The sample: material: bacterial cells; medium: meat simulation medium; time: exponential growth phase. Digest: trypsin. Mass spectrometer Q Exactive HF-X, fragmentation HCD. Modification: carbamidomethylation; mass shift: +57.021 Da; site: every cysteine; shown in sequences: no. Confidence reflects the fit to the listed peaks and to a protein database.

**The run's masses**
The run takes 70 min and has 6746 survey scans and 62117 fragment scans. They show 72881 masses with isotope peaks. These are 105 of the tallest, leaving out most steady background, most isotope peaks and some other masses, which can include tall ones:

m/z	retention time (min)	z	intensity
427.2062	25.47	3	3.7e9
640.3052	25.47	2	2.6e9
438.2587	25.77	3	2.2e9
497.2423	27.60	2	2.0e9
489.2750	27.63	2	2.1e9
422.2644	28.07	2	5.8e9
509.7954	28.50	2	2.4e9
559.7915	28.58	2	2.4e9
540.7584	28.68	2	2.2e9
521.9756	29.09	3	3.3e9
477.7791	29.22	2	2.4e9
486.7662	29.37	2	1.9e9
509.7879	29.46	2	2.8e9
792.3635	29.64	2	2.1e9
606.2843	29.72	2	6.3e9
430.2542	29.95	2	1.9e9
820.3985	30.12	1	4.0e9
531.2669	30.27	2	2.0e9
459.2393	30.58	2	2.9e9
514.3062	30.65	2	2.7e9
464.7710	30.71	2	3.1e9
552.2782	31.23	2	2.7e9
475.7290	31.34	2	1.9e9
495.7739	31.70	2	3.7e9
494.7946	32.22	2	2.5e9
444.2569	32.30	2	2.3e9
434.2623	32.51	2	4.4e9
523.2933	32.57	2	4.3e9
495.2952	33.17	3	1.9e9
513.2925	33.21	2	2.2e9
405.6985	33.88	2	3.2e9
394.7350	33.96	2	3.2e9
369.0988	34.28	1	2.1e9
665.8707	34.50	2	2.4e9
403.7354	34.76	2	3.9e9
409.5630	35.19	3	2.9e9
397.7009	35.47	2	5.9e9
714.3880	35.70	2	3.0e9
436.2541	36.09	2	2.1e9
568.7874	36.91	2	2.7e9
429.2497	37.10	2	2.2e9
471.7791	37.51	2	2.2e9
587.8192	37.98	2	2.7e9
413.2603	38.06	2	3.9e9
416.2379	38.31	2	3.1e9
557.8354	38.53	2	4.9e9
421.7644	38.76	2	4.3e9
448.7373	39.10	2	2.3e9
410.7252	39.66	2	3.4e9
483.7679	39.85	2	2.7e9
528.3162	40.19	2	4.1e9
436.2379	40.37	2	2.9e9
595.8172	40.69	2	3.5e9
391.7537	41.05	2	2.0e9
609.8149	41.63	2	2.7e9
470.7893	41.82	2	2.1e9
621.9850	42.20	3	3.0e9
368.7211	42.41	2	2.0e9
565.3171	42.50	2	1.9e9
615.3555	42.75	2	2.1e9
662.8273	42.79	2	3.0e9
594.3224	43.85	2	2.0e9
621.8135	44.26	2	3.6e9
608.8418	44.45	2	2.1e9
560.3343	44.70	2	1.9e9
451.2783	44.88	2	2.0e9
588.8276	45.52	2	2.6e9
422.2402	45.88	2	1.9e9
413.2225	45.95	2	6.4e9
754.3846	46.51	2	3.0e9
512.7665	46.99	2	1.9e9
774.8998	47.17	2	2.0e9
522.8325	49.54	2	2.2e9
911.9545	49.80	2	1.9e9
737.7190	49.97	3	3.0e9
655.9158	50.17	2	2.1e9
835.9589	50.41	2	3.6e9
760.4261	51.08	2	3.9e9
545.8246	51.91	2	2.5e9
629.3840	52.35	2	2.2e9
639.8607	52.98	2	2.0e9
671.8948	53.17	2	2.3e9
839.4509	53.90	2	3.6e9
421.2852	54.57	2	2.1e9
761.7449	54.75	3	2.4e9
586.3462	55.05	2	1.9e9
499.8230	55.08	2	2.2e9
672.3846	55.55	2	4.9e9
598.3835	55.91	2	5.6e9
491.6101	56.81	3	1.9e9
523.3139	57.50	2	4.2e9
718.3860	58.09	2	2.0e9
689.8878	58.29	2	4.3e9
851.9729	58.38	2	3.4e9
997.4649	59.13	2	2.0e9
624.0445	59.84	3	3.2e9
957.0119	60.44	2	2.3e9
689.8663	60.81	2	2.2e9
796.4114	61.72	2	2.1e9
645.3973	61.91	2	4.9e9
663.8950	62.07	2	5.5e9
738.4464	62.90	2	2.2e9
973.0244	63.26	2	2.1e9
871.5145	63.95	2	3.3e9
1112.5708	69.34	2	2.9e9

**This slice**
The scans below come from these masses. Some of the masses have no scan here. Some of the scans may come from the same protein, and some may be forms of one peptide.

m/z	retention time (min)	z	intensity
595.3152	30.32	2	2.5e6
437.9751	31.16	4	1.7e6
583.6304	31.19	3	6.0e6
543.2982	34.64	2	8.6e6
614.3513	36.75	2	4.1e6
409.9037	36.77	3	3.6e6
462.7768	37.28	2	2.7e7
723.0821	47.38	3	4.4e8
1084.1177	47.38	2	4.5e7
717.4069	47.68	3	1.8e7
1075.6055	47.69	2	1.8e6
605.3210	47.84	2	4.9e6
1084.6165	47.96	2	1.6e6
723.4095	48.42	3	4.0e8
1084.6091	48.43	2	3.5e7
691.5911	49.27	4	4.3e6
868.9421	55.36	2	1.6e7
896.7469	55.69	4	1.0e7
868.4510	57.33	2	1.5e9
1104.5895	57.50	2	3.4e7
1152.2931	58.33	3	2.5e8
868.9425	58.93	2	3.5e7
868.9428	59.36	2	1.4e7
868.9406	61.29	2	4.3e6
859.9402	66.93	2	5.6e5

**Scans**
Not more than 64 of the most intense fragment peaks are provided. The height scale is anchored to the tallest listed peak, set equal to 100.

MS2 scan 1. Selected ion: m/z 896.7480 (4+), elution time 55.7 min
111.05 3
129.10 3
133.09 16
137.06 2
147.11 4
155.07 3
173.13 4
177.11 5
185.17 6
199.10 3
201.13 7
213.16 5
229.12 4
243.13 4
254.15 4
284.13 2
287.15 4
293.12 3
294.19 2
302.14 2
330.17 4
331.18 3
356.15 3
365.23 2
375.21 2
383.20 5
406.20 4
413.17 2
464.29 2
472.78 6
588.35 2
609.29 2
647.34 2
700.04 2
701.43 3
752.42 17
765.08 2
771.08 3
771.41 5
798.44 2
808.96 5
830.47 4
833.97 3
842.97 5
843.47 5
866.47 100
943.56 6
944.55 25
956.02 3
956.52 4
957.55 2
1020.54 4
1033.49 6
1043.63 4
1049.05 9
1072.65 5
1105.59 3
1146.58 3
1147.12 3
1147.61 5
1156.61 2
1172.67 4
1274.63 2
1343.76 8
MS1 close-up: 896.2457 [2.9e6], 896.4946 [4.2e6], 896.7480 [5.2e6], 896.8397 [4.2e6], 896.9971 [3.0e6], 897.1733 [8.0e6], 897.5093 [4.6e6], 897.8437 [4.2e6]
Peaks accounted for: [(944.55, "y9"), (1049.05, "b19^2"), (472.78, "y9^2"), (843.47, "b15^2+i"), (1147.61, "b21-NH3^2"), (842.97, "b15^2"), (771.41, "b21^3+i"), (1043.63, "y10"), (1172.67, "y11"), (830.47, "y8-NH3"), (147.11, "y1"), (330.17, "int. TVE"), (956.52, "b17^2+i"), (1020.54, "b18^2"), (833.97, "b15-H2O^2"), (1105.59, "b20^2"), (1147.12, "b21-H2O^2"), (956.02, "b17^2"), (129.10, "y1-H2O"), (771.08, "b21^3"), (356.15, "int. PEE"), (413.17, "int. PEEG"), (957.55, "b9-NH3")]
Best match: KLVLNVGYSHPVEFTPEEGITVEVPSNTSVIVK isolated at M+2
How sure: 0.90

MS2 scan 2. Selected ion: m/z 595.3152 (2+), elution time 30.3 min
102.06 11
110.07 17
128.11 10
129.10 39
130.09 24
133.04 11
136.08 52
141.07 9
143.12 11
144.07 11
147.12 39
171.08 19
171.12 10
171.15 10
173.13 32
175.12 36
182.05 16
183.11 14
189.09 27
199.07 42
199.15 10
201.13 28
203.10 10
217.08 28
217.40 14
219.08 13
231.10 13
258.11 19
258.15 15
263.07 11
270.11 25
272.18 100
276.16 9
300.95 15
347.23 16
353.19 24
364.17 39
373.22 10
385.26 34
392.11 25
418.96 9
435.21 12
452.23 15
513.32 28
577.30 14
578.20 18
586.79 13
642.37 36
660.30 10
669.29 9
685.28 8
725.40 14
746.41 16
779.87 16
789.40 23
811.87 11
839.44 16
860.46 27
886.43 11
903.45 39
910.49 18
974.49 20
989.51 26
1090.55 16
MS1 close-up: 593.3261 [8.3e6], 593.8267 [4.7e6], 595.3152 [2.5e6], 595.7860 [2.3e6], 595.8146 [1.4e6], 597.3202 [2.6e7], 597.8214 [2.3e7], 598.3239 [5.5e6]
Peaks accounted for: [(129.10, "y1-H2O"), (147.12, "y1"), (173.13, "a2"), (201.13, "b2"), (860.46, "y8"), (989.51, "y9"), (130.09, "y1-NH3"), (347.23, "y3"), (746.41, "y7"), (1090.55, "y10"), (183.11, "b2-H2O"), (102.06, "imm(E)")]
Best match: VTENGNDITVK
How sure: 0.99

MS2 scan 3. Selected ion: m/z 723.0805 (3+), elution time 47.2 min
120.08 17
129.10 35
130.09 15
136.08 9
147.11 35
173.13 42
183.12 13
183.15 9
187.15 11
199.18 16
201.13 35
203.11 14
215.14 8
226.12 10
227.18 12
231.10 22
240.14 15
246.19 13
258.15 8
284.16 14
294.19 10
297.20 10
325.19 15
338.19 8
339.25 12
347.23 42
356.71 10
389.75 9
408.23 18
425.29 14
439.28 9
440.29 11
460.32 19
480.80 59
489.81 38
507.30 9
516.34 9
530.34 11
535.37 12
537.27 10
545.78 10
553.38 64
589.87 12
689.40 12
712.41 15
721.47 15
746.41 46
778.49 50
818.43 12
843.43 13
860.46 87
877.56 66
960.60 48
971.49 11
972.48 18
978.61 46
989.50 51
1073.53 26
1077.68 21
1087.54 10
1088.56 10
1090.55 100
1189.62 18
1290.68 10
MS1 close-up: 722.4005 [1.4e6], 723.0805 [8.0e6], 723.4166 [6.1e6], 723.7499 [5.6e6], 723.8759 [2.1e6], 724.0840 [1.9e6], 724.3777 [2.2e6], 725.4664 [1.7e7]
Relative to scan 2, this peptide measures about 977.60 Da heavier. Recurring here: scan 2's y1, y3, y7, y8, y9 and y10.
Peaks accounted for: [(1090.55, "y10"), (860.46, "y8"), (877.56, "b9"), (553.38, "b5"), (480.80, "b10-H2O^2"), (989.50, "y9"), (778.49, "b8"), (960.60, "b10-H2O"), (746.41, "y7"), (978.61, "b10"), (173.13, "int. VT-CO"), (347.23, "y3"), (489.81, "b10^2"), (201.13, "int. VT"), (129.10, "y1-H2O"), (147.11, "y1"), (1073.53, "y10-NH3"), (231.10, "int. TE"), (1077.68, "b11"), (460.32, "y4"), (1189.62, "y11"), (972.48, "y9-NH3"), (325.19, "int. PAGV"), (240.14, "int. GVT-H2O"), (130.09, "y1-NH3"), (721.47, "b7"), (203.11, "int. TE-CO"), (183.12, "int. VT-H2O"), (843.43, "y8-NH3"), (246.19, "y2"), (339.25, "b3"), (589.87, "b12^2"), (535.37, "b5-H2O"), (689.40, "y6"), (440.29, "b4"), (530.34, "b11-H2O^2"), (971.49, "y9-H2O"), (187.15, "int. IT-CO"), (1290.68, "y12"), (537.27, "y10-NH3^2"), (226.12, "int. PAG"), (545.78, "y10^2"), (389.75, "b8^2"), (439.28, "b9^2"), (258.15, "int. GVT"), (215.14, "int. IT")]
Best match: KPITIPAGVTVTENGNDITVK
How sure: 0.99

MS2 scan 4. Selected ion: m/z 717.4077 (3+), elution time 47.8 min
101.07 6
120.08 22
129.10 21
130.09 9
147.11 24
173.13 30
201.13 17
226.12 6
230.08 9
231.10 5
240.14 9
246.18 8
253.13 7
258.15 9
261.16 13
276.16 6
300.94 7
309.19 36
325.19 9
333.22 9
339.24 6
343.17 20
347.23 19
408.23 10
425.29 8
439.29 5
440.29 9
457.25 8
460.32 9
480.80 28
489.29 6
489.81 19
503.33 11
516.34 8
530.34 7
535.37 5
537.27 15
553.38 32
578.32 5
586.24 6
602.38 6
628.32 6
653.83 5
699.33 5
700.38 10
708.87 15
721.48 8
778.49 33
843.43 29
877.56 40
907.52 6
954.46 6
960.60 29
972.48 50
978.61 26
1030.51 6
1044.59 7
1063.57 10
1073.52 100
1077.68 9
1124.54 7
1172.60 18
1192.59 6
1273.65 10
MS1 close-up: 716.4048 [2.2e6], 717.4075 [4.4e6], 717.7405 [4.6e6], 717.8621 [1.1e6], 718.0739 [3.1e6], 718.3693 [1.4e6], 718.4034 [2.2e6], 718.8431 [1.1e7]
Peaks accounted for: [(1073.52, "y10"), (972.48, "y9"), (877.56, "b9"), (778.49, "b8"), (553.38, "b5"), (173.13, "int. VT-CO"), (960.60, "b10-H2O"), (843.43, "y8"), (480.80, "b10-H2O^2"), (978.61, "b10"), (147.11, "y1"), (129.10, "y1-H2O"), (343.17, "int. NDI"), (489.81, "b10^2"), (347.23, "y3"), (1172.60, "y11"), (201.13, "int. VT"), (537.27, "y10^2"), (1273.65, "y12"), (460.32, "y4"), (240.14, "int. GVT-H2O"), (130.09, "y1-NH3"), (258.15, "int. GVT"), (1077.68, "b11"), (230.08, "int. ND"), (325.19, "int. PAGV"), (440.29, "b4"), (246.18, "y2"), (721.48, "b7"), (530.34, "b11-H2O^2"), (339.24, "b3"), (226.12, "int. PAG"), (628.32, "y12-H2O^2"), (954.46, "y9-H2O"), (535.37, "b5-H2O"), (439.29, "b9^2"), (231.10, "int. TE")]
Best match: KPITIPAGVTVTEN[Ammonia-loss]GNDITVK
How sure: 0.35
Next best: KPITIPAGVTVTENGN[Ammonia-loss]DITVK (0.35)
The peaks do not settle the modification site.

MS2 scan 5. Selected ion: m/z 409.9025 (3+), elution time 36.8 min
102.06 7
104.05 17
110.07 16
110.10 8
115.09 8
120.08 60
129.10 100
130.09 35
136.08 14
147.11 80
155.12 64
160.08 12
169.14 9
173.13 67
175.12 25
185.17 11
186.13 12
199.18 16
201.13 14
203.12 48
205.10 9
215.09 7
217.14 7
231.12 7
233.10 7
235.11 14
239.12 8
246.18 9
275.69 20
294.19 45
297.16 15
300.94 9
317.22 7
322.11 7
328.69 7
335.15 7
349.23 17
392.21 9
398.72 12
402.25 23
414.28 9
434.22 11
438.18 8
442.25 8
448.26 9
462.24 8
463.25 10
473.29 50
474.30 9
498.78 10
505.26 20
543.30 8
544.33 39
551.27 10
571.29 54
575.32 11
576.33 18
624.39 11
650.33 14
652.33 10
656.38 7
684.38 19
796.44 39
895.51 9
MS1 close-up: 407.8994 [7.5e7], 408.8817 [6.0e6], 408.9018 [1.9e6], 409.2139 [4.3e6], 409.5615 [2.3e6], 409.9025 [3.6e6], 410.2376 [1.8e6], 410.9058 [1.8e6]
Peaks accounted for: [(571.29, "b5"), (473.29, "y4"), (544.33, "y5"), (175.12, "y1"), (402.25, "y3"), (684.38, "b6"), (543.30, "a5"), (462.24, "b9-NH3^2"), (442.25, "b4"), (102.06, "a1"), (656.38, "a6")]
Best match: ERVGELAANIR
How sure: 0.99

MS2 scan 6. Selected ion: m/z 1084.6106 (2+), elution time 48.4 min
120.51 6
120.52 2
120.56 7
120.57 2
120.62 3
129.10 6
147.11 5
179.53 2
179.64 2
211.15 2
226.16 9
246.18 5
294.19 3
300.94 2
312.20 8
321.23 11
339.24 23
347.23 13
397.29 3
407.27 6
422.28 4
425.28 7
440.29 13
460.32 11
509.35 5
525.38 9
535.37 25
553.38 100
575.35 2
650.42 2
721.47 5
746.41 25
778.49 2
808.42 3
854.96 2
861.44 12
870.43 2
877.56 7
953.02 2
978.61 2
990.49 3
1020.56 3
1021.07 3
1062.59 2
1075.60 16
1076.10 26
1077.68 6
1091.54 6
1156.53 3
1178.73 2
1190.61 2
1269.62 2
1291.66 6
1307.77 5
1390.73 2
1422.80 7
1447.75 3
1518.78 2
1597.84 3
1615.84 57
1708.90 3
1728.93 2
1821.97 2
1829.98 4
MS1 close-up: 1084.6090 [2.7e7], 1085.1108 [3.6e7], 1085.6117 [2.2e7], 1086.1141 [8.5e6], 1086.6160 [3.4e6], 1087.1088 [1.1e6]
Relative to scan 3, this peptide measures about 0.99 Da heavier. The peaks in common include scan 3's b9, b10, b11, y1, y2, y3, y4 and y7. Moved by the same mass: that scan's y8 to 861.44, y9 to 990.49, y10 to 1091.54, y11 to 1190.61, y12 to 1291.66.
Peaks accounted for: [(553.38, "b5"), (1615.84, "y16"), (1076.10, "precursor-NH3^2"), (746.41, "y7"), (535.37, "b5-H2O"), (339.24, "b3"), (1075.60, "precursor-H2O^2"), (347.23, "y3"), (440.29, "b4"), (861.44, "y8"), (321.23, "b3-H2O"), (460.32, "y4"), (525.38, "a5"), (226.16, "b2"), (312.20, "int. PIT"), (1422.80, "b14"), (425.28, "int. PITI"), (877.56, "b9"), (1091.54, "y10"), (1291.66, "y12"), (1077.68, "b11"), (129.10, "y1-H2O"), (246.18, "y2"), (1307.77, "b13"), (147.11, "y1"), (721.47, "b7"), (1829.98, "y18"), (422.28, "b4-H2O"), (294.19, "int. PIT-H2O"), (1021.07, "y20^2+i"), (1447.75, "y14"), (808.42, "y16^2"), (1597.84, "y16-H2O"), (1708.90, "b17"), (990.49, "y9"), (1020.56, "y20^2"), (854.96, "b17^2"), (1728.93, "y17"), (953.02, "b19-H2O^2"), (1190.61, "y11"), (978.61, "b10"), (211.15, "int. PI"), (1518.78, "y15"), (1178.73, "b12"), (575.35, "y5"), (1390.73, "y13"), (778.49, "b8"), (1821.97, "b18")]
Best match: KPITIPAGVTVTEN[Deamidated]GNDITVK
How sure: 0.99

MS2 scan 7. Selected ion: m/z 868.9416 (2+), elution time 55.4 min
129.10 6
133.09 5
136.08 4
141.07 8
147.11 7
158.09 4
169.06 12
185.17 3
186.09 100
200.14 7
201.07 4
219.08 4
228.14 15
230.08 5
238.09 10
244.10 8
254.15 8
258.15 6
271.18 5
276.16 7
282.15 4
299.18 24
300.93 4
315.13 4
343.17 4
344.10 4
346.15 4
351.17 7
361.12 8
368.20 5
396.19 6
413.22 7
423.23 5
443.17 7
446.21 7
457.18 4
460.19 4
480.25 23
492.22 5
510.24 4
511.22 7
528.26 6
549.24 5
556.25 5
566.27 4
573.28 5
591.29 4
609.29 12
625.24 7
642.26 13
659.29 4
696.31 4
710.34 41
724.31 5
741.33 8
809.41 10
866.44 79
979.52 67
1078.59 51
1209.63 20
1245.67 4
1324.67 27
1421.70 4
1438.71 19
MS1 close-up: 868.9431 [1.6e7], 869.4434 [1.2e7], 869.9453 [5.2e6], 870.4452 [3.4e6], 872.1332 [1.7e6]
Peaks accounted for: [(186.09, "b2"), (866.44, "y8"), (979.52, "y9"), (1078.59, "y10"), (710.34, "y6"), (1324.67, "y12"), (299.18, "b3"), (480.25, "y4"), (1209.63, "y11"), (1438.71, "y13"), (228.14, "int. NL"), (642.26, "b6-NH3"), (609.29, "y5"), (169.06, "b2-NH3"), (809.41, "y7"), (361.12, "int. NN[Deamidated]M"), (741.33, "b7-NH3"), (511.22, "b5-NH3"), (276.16, "y2"), (200.14, "int. NL-CO"), (413.22, "b4"), (147.11, "y1"), (129.10, "y1-H2O"), (396.19, "b4-NH3"), (258.15, "y2-H2O"), (423.23, "y3"), (230.08, "int. NN[Deamidated]"), (271.18, "a3"), (346.15, "int. N[Deamidated]MV"), (158.09, "a2"), (659.29, "b6"), (460.19, "int. NN[Deamidated]MV"), (282.15, "b3-NH3"), (591.29, "y5-H2O"), (343.17, "int. LNN[Deamidated]"), (510.24, "b5-H2O")]
Best match: ANLNN[Deamidated]MVIGVTEGFEK
How sure: 0.99

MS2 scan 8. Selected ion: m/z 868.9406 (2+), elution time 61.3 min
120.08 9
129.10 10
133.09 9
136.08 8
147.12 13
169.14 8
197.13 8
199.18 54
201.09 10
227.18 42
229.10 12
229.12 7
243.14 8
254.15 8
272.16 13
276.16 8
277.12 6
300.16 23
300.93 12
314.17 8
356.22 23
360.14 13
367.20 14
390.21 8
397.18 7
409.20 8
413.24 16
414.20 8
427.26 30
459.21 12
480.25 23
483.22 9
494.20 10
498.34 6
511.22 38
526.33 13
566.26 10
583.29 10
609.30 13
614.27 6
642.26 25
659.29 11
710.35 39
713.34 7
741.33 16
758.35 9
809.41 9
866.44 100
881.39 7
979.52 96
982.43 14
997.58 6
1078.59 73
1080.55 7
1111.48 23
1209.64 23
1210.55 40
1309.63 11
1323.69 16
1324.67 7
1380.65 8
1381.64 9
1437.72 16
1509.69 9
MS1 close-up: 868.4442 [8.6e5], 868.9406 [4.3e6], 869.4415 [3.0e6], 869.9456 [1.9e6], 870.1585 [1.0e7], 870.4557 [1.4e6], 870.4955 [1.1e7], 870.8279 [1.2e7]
Same precursor as scan 7, but 6 min later. A modification may sit on another residue here, which would move the fragments between the two sites. Recurring here: that scan's y4, y5, y6, y7, y8, y9, y10 and y11.
Peaks accounted for: [(866.44, "y8"), (979.52, "y9"), (1078.59, "y10"), (710.35, "y6"), (511.22, "b5-NH3"), (642.26, "b6-NH3"), (480.25, "y4"), (1209.64, "y11"), (300.16, "b3"), (741.33, "b7-NH3"), (1437.72, "y13"), (1323.69, "y12"), (272.16, "a3"), (147.12, "y1"), (360.14, "int. NNM"), (609.30, "y5"), (459.21, "int. NNMV"), (229.10, "int. NN"), (659.29, "b6"), (129.10, "y1-H2O"), (809.41, "y7"), (120.08, "imm(F)"), (758.35, "b7"), (276.16, "y2"), (414.20, "b4"), (397.18, "b4-NH3"), (229.12, "int. N[Deamidated]L"), (277.12, "int. FE")]
Best match: AN[Deamidated]LNNMVIGVTEGFEK
How sure: 0.98

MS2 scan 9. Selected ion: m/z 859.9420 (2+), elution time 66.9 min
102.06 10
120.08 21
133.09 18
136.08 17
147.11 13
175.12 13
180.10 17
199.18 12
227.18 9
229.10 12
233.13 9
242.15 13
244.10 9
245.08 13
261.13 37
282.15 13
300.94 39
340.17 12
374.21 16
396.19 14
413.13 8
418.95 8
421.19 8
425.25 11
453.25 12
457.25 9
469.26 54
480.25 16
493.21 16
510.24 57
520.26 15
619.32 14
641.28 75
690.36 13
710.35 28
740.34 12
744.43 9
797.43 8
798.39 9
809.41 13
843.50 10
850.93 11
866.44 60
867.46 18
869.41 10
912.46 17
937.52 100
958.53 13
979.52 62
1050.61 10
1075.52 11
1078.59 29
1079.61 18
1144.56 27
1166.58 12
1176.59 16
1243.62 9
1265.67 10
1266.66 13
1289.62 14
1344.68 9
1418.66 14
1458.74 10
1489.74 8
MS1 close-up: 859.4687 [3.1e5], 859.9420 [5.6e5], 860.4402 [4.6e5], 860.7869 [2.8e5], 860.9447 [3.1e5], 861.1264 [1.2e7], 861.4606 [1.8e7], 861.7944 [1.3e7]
Against scan 8, the neutral mass is about 18.00 Da lighter. The peaks in common include scan 8's y1, y4, y6, y7, y8, y9 and y10. Shifted by that mass: that scan's b6 to 641.28.
Peaks accounted for: [(641.28, "b6"), (979.52, "y9"), (866.44, "y8"), (510.24, "b5"), (1078.59, "y10"), (710.35, "y6"), (120.08, "imm(F)"), (493.21, "b5-NH3"), (480.25, "y4"), (396.19, "b4"), (282.15, "b3"), (147.11, "y1"), (809.41, "y7"), (850.93, "precursor-H2O^2"), (102.06, "imm(E)")]
Best match: AN[Ammonia-loss]LNNMVIGVTEGFEK
How sure: 0.65

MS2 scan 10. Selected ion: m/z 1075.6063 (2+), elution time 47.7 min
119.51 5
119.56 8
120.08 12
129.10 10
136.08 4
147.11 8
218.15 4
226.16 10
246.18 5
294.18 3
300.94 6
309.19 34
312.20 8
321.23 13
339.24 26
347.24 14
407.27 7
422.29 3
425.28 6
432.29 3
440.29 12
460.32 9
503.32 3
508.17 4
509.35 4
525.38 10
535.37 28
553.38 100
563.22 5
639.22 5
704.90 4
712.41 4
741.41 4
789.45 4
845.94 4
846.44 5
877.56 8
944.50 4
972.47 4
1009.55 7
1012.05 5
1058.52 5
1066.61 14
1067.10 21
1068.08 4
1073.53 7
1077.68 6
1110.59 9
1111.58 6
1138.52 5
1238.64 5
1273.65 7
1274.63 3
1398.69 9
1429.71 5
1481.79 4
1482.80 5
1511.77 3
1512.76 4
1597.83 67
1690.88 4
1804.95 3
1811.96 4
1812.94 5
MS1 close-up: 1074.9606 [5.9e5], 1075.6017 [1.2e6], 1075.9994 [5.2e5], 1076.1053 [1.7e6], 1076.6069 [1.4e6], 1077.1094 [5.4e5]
Peaks accounted for: [(553.38, "b5"), (1597.83, "y16"), (535.37, "b5-H2O"), (339.24, "b3"), (1067.10, "precursor-NH3^2"), (1066.61, "precursor-H2O^2"), (347.24, "y3"), (321.23, "b3-H2O"), (440.29, "b4"), (525.38, "a5"), (129.10, "y1-H2O"), (226.16, "b2"), (460.32, "y4"), (312.20, "int. PIT"), (147.11, "y1"), (877.56, "b9"), (1273.65, "y12"), (1073.53, "y10"), (425.28, "int. PITI"), (1077.68, "b11"), (246.18, "y2"), (846.44, "b17^2+i"), (845.94, "b17^2"), (944.50, "b19-NH3^2"), (1690.88, "b17"), (1811.96, "y18"), (972.47, "y9"), (422.29, "b4-H2O"), (294.18, "int. PIT-H2O")]
Best match: KPITIPAGVTVTEN[Ammonia-loss]GNDITVK
How sure: 0.35
Next best: KPITIPAGVTVTENGN[Ammonia-loss]DITVK (0.35)
The peaks do not settle the modification site.

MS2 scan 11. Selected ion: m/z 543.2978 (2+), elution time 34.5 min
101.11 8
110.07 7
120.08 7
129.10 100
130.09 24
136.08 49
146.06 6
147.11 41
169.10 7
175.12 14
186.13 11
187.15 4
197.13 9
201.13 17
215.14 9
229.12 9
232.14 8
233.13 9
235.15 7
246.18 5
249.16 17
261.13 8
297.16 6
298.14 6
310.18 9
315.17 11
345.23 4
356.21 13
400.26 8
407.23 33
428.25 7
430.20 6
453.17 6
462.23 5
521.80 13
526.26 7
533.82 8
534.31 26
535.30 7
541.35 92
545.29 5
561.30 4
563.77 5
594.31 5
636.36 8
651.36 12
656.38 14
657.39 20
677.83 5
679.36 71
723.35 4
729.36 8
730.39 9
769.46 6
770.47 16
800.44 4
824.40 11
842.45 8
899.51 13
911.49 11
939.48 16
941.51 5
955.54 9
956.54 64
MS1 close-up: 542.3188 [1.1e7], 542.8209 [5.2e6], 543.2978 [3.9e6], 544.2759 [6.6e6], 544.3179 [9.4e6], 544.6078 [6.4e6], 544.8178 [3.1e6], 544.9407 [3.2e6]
Peaks accounted for: [(129.10, "y1-H2O"), (679.36, "b6"), (136.08, "imm(Y)"), (147.11, "y1"), (407.23, "y3"), (130.09, "y1-NH3"), (939.48, "b8"), (356.21, "b3"), (651.36, "a6"), (911.49, "a8"), (730.39, "y6"), (310.18, "y2"), (101.11, "imm(K)")]
Best match: [Carbamyl]-GVRPPEPYK
How sure: 0.60

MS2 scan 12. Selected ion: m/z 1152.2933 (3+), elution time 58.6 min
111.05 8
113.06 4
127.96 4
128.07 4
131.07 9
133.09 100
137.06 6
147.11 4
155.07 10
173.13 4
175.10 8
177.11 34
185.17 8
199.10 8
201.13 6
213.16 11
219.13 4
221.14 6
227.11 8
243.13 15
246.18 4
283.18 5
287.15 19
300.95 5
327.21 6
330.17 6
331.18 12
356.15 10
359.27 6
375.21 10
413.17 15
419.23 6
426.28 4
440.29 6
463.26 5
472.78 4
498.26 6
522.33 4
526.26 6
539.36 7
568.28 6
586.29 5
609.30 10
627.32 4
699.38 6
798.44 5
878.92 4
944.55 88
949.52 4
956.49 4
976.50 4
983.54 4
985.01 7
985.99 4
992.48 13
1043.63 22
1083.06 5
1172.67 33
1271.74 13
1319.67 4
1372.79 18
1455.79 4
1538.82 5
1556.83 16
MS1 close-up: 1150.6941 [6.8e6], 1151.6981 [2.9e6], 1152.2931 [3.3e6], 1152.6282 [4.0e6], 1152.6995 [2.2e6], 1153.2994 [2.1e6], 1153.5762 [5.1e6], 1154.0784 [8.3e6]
Peaks accounted for: [(944.55, "y9"), (1172.67, "y11"), (1043.63, "y10"), (1372.79, "y13"), (1556.83, "b14"), (413.17, "int. PEEG"), (1271.74, "y12"), (213.16, "b2"), (356.15, "int. PEE"), (227.11, "int. PE"), (185.17, "a2"), (539.36, "b5"), (985.01, "b18^2"), (440.29, "b4"), (330.17, "int. TVE"), (201.13, "int. TV"), (327.21, "int. VLN"), (359.27, "y3"), (526.26, "int. PEEGI"), (1083.06, "b20-H2O^2"), (1538.82, "b14-H2O"), (586.29, "int. PSNTSV"), (147.11, "y1"), (472.78, "y9^2"), (522.33, "b5-NH3"), (1455.79, "b13"), (976.50, "b18-NH3^2"), (956.49, "b17^2"), (983.54, "b9"), (949.52, "y18^2"), (173.13, "int. TV-CO"), (246.18, "y2"), (426.28, "int. VLNV")]
Best match: LVLNVGYSHPVEFTPEEGITVEVPSNTSVIVK isolated at M+1
How sure: 0.99

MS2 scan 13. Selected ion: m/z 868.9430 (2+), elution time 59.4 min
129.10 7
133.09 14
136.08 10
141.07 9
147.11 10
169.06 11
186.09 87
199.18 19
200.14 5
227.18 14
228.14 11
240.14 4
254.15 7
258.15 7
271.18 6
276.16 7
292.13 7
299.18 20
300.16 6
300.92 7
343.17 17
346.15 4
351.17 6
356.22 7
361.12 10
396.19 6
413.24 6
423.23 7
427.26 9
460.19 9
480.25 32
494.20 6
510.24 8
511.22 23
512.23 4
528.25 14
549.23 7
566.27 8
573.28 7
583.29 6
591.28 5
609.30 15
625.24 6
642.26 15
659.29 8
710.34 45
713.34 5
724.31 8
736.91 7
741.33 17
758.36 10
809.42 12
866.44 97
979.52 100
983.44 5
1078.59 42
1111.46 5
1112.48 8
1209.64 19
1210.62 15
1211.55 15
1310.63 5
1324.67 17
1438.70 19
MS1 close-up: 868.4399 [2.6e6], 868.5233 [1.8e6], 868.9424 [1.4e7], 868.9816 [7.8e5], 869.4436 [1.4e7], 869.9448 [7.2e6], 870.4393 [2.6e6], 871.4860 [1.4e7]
The same precursor as scan 7, but 4 min later. Shared peaks include that scan's y6, y7, y8, y9, y10, y11, y12 and y13.
Peaks accounted for: [(979.52, "y9"), (866.44, "y8"), (186.09, "b2"), (710.34, "y6"), (1078.59, "y10"), (480.25, "y4"), (511.22, "b5-NH3"), (299.18, "b3"), (1209.64, "y11"), (1438.70, "y13"), (343.17, "int. LNN[Deamidated]"), (741.33, "b7-NH3"), (1324.67, "y12"), (642.26, "b6-NH3"), (609.30, "y5"), (528.25, "b5"), (809.42, "y7"), (169.06, "b2-NH3"), (228.14, "int. NL"), (758.36, "b7"), (361.12, "int. NN[Deamidated]M"), (147.11, "y1"), (460.19, "int. NN[Deamidated]MV"), (510.24, "b5-H2O"), (659.29, "b6"), (276.16, "y2"), (258.15, "y2-H2O"), (129.10, "y1-H2O"), (423.23, "y3"), (396.19, "b4-NH3"), (271.18, "a3"), (200.14, "int. NL-CO"), (591.28, "y5-H2O"), (346.15, "int. N[Deamidated]MV")]
Best match: ANLNN[Deamidated]MVIGVTEGFEK
How sure: 0.90
Next best: ANLN[Deamidated]NMVIGVTEGFEK (0.10)
The peaks do not settle the modification site.

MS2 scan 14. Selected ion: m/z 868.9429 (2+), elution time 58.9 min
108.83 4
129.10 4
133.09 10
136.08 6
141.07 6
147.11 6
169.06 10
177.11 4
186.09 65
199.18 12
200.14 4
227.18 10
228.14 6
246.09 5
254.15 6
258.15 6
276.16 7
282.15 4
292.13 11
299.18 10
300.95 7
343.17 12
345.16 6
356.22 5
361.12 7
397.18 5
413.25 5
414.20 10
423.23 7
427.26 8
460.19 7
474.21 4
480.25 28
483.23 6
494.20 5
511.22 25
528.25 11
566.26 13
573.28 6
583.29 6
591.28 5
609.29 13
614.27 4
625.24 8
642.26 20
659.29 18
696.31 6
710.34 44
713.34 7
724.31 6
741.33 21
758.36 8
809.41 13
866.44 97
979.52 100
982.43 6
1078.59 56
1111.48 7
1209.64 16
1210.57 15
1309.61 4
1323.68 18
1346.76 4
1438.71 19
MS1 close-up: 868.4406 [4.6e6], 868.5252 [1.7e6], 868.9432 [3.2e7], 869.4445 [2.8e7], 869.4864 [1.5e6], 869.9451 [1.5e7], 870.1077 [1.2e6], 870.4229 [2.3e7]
The same precursor as scan 13 and at about the same time. A modification may sit on another residue here, which would move the fragments between the two sites. Shared peaks include scan 13's y5, y6, y7, y8, y9, y10, y11 and y13.
Peaks accounted for: [(979.52, "y9"), (866.44, "y8"), (186.09, "b2"), (1078.59, "y10"), (710.34, "y6"), (480.25, "y4"), (511.22, "b5-NH3"), (741.33, "b7-NH3"), (642.26, "b6-NH3"), (1438.71, "y13"), (1323.68, "y12"), (659.29, "b6"), (1209.64, "y11"), (609.29, "y5"), (809.41, "y7"), (343.17, "int. NLN[Deamidated]"), (528.25, "b5"), (299.18, "b3"), (169.06, "b2-NH3"), (414.20, "b4"), (758.36, "b7"), (361.12, "int. N[Deamidated]NM"), (276.16, "y2"), (460.19, "int. N[Deamidated]NMV"), (423.23, "y3"), (345.16, "int. NMV"), (228.14, "int. NL"), (258.15, "y2-H2O"), (147.11, "y1"), (397.18, "b4-NH3"), (591.28, "y5-H2O"), (246.09, "int. NM"), (474.21, "int. LN[Deamidated]NM"), (129.10, "y1-H2O"), (200.14, "int. NL-CO"), (282.15, "b3-NH3")]
Best match: ANLN[Deamidated]NMVIGVTEGFEK
How sure: 0.99

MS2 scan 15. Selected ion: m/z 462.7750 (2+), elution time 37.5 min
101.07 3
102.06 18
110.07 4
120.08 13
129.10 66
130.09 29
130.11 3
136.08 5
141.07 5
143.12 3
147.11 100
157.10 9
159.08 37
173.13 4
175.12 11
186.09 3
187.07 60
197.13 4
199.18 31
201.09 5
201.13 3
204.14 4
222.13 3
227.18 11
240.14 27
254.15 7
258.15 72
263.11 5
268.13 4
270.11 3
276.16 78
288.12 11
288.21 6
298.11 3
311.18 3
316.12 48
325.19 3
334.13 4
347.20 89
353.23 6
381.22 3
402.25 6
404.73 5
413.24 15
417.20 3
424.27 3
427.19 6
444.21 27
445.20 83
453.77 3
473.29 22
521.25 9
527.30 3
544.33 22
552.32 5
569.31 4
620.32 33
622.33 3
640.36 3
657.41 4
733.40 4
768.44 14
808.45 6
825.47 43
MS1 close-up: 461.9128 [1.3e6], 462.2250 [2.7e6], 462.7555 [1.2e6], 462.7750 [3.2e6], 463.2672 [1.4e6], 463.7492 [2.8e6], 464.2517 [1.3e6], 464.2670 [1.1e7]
Relative to scan 5, the neutral mass is about 303.15 Da lighter. Recurring here: that scan's y1, y3, y4 and y5. Moved by the same mass: that scan's b5 to 268.13 (b3 here), b6 to 381.22 (b4 here).
Peaks accounted for: [(129.10, "a2"), (825.47, "y8"), (620.32, "b7-NH3"), (240.14, "a3"), (473.29, "y4"), (544.33, "y5"), (413.24, "y8^2"), (768.44, "y7"), (175.12, "y1"), (157.10, "b2"), (353.23, "a4"), (402.25, "y3"), (808.45, "y8-NH3"), (288.21, "y2"), (404.73, "y8-NH3^2"), (657.41, "y6"), (268.13, "b3"), (733.40, "b8-NH3"), (381.22, "b4"), (130.11, "a2+i"), (527.30, "y5-NH3"), (453.77, "precursor-H2O^2")]
Best match: VGE[Dehydrated]LAANIR
How sure: 0.90

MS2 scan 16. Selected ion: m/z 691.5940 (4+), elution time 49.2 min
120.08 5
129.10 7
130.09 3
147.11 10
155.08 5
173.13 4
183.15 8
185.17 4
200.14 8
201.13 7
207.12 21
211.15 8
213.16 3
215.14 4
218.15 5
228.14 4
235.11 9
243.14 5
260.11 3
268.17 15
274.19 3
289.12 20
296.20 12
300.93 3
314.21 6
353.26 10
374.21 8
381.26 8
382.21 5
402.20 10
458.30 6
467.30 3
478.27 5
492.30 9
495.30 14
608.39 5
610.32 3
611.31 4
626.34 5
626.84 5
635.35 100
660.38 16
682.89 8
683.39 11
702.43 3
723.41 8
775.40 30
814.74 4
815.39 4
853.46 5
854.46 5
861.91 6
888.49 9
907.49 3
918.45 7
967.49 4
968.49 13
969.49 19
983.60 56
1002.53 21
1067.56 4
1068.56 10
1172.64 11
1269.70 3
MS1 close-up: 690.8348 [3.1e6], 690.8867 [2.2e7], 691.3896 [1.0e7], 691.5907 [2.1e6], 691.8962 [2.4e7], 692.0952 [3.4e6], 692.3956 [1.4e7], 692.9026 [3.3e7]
Peaks accounted for: [(207.12, "a2"), (147.11, "y1"), (235.11, "b2"), (120.08, "imm(F)"), (814.74, "y21^3"), (130.09, "y1-NH3")]
Best match: SFSPNITMHVEGNEITFTRPNEDK
How sure: 0.60

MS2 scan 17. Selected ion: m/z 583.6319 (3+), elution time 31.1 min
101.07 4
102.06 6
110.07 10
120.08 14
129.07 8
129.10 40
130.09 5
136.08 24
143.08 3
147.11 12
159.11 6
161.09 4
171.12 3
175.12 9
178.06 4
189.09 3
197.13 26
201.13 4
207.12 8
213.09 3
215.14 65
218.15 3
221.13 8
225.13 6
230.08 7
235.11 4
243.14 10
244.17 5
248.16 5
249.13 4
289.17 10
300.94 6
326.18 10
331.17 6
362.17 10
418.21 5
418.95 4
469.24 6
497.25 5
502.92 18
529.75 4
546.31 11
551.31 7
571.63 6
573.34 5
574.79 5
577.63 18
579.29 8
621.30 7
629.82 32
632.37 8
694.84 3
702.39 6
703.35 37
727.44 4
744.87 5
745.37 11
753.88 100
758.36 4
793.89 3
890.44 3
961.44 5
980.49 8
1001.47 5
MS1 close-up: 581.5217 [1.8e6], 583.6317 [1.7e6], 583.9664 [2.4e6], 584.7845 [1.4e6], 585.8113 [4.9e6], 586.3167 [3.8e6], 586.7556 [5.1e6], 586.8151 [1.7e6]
Peaks accounted for: [(753.88, "y12^2"), (215.14, "a2"), (703.35, "y11^2"), (629.82, "y10^2"), (577.63, "precursor-H2O^3"), (502.92, "y12^3"), (120.08, "imm(F)"), (546.31, "y4"), (745.37, "y12-NH3^2"), (289.17, "y2"), (326.18, "b3-H2O"), (243.14, "b2"), (175.12, "y1"), (579.29, "y9^2"), (221.13, "int. TF-CO"), (621.30, "y10-NH3^2"), (469.24, "y11^3"), (225.13, "b2-H2O"), (102.06, "a1"), (331.17, "y5^2"), (418.21, "y3"), (249.13, "int. TF"), (694.84, "y11-NH3^2")]
Best match: EITFTRPNEDKENR
How sure: 0.99

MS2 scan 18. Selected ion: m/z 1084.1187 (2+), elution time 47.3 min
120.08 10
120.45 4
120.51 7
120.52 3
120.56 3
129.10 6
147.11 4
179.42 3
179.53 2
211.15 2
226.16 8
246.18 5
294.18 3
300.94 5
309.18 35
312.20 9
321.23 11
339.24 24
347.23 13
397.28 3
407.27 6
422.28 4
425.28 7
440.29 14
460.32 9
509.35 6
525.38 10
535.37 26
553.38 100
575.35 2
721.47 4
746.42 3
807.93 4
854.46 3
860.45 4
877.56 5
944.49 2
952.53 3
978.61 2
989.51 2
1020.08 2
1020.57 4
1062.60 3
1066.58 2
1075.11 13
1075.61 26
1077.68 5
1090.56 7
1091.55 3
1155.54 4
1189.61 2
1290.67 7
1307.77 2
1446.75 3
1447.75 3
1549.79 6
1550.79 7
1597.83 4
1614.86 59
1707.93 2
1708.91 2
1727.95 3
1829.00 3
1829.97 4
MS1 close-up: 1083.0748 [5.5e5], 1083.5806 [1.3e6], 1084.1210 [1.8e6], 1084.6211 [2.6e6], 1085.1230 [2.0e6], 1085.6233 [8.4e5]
The same neutral mass as scan 3, at another charge and at about the same time. Shared peaks include scan 3's y3, y4, y7, y8, y9, y10, y11 and y12.
Peaks accounted for: [(553.38, "b5"), (1614.86, "y16"), (535.37, "b5-H2O"), (1075.61, "precursor-NH3^2"), (339.24, "b3"), (440.29, "b4"), (347.23, "y3"), (1075.11, "precursor-H2O^2"), (321.23, "b3-H2O"), (525.38, "a5"), (460.32, "y4"), (312.20, "int. PIT"), (226.16, "b2"), (1290.67, "y12"), (425.28, "int. PITI"), (1090.56, "y10"), (129.10, "y1-H2O"), (1077.68, "b11"), (877.56, "b9"), (246.18, "y2"), (860.45, "y8"), (807.93, "y16^2"), (721.47, "b7"), (422.28, "b4-H2O"), (147.11, "y1"), (1597.83, "y16-NH3"), (294.18, "int. PIT-H2O"), (1447.75, "y14+i"), (1446.75, "y14"), (854.46, "b17^2"), (1727.95, "y17"), (746.42, "y7"), (1829.00, "y18"), (952.53, "b19-H2O^2"), (978.61, "b10"), (1020.08, "y20^2"), (1307.77, "b13"), (989.51, "y9"), (1189.61, "y11"), (211.15, "int. PI"), (575.35, "y5")]
Best match: KPITIPAGVTVTENGNDITVK
How sure: 0.99

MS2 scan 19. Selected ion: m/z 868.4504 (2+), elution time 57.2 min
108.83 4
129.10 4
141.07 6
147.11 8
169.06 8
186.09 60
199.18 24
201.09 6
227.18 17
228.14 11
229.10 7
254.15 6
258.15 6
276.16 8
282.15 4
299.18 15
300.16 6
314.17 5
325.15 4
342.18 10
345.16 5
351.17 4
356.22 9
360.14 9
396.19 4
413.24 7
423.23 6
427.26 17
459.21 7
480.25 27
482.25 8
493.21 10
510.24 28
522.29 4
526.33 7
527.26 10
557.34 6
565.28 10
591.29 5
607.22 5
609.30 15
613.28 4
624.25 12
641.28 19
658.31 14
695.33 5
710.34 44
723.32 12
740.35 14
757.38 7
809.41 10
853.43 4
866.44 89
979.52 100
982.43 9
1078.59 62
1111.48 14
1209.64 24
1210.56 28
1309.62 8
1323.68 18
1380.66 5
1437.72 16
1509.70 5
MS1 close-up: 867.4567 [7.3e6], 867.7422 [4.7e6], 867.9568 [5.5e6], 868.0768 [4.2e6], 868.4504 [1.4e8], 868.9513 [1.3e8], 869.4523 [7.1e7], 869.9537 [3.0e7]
Relative to scan 8, this peptide measures about 0.98 Da lighter. Recurring here: that scan's y6, y7, y8, y9, y10, y11, y12 and y13. Moved by the same mass: scan 8's b3 to 299.18, b6 to 658.31, b7 to 757.38.
Peaks accounted for: [(979.52, "y9"), (866.44, "y8"), (1078.59, "y10"), (186.09, "b2"), (710.34, "y6"), (510.24, "b5-NH3"), (480.25, "y4"), (1209.64, "y11"), (641.28, "b6-NH3"), (1323.68, "y12"), (1437.72, "y13"), (299.18, "b3"), (609.30, "y5"), (740.35, "b7-NH3"), (658.31, "b6"), (228.14, "int. NL"), (809.41, "y7"), (342.18, "int. NLN"), (527.26, "b5"), (360.14, "int. NNM"), (147.11, "y1"), (169.06, "b2-NH3"), (276.16, "y2"), (229.10, "int. NN"), (757.38, "b7"), (459.21, "int. NNMV"), (423.23, "y3"), (258.15, "y2-H2O"), (591.29, "y5-H2O"), (345.16, "int. NMV"), (853.43, "b8-NH3"), (396.19, "b4-NH3"), (282.15, "b3-NH3"), (129.10, "y1-H2O")]
Best match: ANLNNMVIGVTEGFEK
How sure: 0.99
Probable second peptide in the scan: LIEAVVETDEDLMMK (2+), giving b2 227.18, b3 356.22, b4 427.26, b5 526.33, y8 982.43, y9 1111.48, y11 1309.62, y12 1380.66, y13 1509.70

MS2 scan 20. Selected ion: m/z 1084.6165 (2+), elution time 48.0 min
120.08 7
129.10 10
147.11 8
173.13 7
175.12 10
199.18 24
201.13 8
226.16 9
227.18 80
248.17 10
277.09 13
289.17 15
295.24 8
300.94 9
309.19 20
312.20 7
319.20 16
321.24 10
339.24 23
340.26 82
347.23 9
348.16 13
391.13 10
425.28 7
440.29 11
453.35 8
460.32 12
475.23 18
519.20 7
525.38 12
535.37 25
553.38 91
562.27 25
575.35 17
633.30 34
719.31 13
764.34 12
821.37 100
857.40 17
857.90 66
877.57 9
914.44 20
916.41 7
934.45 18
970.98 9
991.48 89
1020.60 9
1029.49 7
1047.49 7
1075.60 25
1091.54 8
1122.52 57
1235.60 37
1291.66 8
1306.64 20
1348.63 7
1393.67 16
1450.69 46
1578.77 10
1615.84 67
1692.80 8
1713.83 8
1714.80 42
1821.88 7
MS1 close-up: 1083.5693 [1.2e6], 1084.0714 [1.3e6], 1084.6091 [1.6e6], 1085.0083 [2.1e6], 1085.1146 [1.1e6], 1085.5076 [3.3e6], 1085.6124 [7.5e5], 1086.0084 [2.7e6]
Same precursor as scan 6 and at about the same time. Recurring here: scan 6's b9, y1, y3, y4, y5, y10, y12 and y16.
Peaks accounted for: [(553.38, "b5"), (1615.84, "y16"), (535.37, "b5-H2O"), (1075.60, "precursor-H2O^2"), (339.24, "b3"), (575.35, "y5"), (525.38, "a5"), (460.32, "y4"), (440.29, "b4"), (321.24, "b3-H2O"), (129.10, "y1-H2O"), (226.16, "b2"), (347.23, "y3"), (877.57, "b9"), (1291.66, "y12"), (1091.54, "y10"), (147.11, "y1"), (425.28, "int. PITI"), (312.20, "int. PIT")]
Best match: KPITIPAGVTVTEN[Deamidated]GNDITVK
How sure: 0.55
Next best: KPITIPAGVTVTENGN[Deamidated]DITVK (0.40)
The peaks do not settle the modification site.

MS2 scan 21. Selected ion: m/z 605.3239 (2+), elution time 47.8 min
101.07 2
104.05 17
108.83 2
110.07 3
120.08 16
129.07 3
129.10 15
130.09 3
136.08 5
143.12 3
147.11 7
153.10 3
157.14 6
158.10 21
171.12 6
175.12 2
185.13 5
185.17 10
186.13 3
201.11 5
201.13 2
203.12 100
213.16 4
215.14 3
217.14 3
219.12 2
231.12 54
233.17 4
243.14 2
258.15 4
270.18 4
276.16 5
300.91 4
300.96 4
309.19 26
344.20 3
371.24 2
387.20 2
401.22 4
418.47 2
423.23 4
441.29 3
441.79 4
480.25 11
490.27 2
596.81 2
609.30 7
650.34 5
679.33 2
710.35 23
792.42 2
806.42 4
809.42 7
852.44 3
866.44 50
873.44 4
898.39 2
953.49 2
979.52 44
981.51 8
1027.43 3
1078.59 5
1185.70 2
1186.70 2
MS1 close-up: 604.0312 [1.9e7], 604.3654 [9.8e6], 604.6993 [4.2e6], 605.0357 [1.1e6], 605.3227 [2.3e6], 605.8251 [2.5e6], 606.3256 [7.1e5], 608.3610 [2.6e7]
Against scan 19, this peptide measures about 526.25 Da lighter. Recurring here: scan 19's y3, y4, y5, y6, y7, y8, y9 and y10. Shifted by that mass: scan 19's b7 to 231.12 (b2 here).
Peaks accounted for: [(203.12, "a2"), (231.12, "b2"), (866.44, "y8"), (979.52, "y9"), (710.35, "y6"), (104.05, "imm(M)"), (120.08, "imm(F)"), (129.10, "y1-H2O"), (480.25, "y4"), (185.17, "int. VI-CO"), (809.42, "y7"), (147.11, "y1"), (609.30, "y5"), (171.12, "int. IG"), (276.16, "y2"), (1078.59, "y10"), (258.15, "y2-H2O"), (213.16, "int. VI"), (401.22, "b4"), (270.18, "int. VIG"), (423.23, "y3"), (143.12, "int. IG-CO"), (130.09, "y1-NH3"), (344.20, "b3"), (201.13, "int. VT"), (596.81, "precursor-NH3^2"), (490.27, "y9^2")]
Best match: MVIGVTEGFEK
How sure: 0.99

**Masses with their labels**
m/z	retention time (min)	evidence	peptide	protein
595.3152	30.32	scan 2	VTENGNDITVK	rplF
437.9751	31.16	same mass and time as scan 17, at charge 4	EITFTRPNEDKENR	rplF
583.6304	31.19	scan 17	EITFTRPNEDKENR	rplF
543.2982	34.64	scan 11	[Carbamyl]-GVRPPEPYK (uncertain)	rplF, if the peptide is right
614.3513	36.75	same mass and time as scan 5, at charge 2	ERVGELAANIR	rplF
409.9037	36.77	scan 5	ERVGELAANIR	rplF
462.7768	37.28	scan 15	VGE[Dehydrated]LAANIR	rplF
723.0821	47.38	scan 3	KPITIPAGVTVTENGNDITVK	rplF
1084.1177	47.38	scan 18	KPITIPAGVTVTENGNDITVK	rplF
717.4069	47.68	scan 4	KPITIPAGVTVTEN[Ammonia-loss]GNDITVK (only a guess)	rplF, if the peptide is right
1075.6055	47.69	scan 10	KPITIPAGVTVTEN[Ammonia-loss]GNDITVK (only a guess)	rplF, if the peptide is right
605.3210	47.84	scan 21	MVIGVTEGFEK	rplF
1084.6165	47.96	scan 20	KPITIPAGVTVTEN[Deamidated]GNDITVK (site uncertain)	rplF
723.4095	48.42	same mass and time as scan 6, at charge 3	KPITIPAGVTVTEN[Deamidated]GNDITVK	rplF
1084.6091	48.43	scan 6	KPITIPAGVTVTEN[Deamidated]GNDITVK	rplF
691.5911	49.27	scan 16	SFSPNITMHVEGNEITFTRPNEDK (uncertain)	rplF, if the peptide is right
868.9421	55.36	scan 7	ANLNN[Deamidated]MVIGVTEGFEK	rplF
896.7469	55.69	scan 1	KLVLNVGYSHPVEFTPEEGITVEVPSNTSVIVK isolated at M+2	rplF
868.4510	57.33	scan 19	ANLNNMVIGVTEGFEK	rplF
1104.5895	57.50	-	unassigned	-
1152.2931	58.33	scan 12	LVLNVGYSHPVEFTPEEGITVEVPSNTSVIVK isolated at M+1	rplF
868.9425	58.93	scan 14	ANLN[Deamidated]NMVIGVTEGFEK	rplF
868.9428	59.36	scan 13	ANLNN[Deamidated]MVIGVTEGFEK (site uncertain)	rplF
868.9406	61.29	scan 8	AN[Deamidated]LNNMVIGVTEGFEK	rplF
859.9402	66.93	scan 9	AN[Ammonia-loss]LNNMVIGVTEGFEK (uncertain)	rplF, if the peptide is right

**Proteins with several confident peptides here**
- Scans 1, 2, 3, 5, 6, 7, 8, 12, 13, 14, 15, 17, 18, 19, 20 and 21: 9 peptides of Large ribosomal subunit protein uL6 (rplF, A0A2R7ZUG4). These scans cover residues 7-27, 49-62, 70-85, 102-134 and 139-149 of its 178 residues. Scans 4, 9, 10, 11 and 16 may belong here too.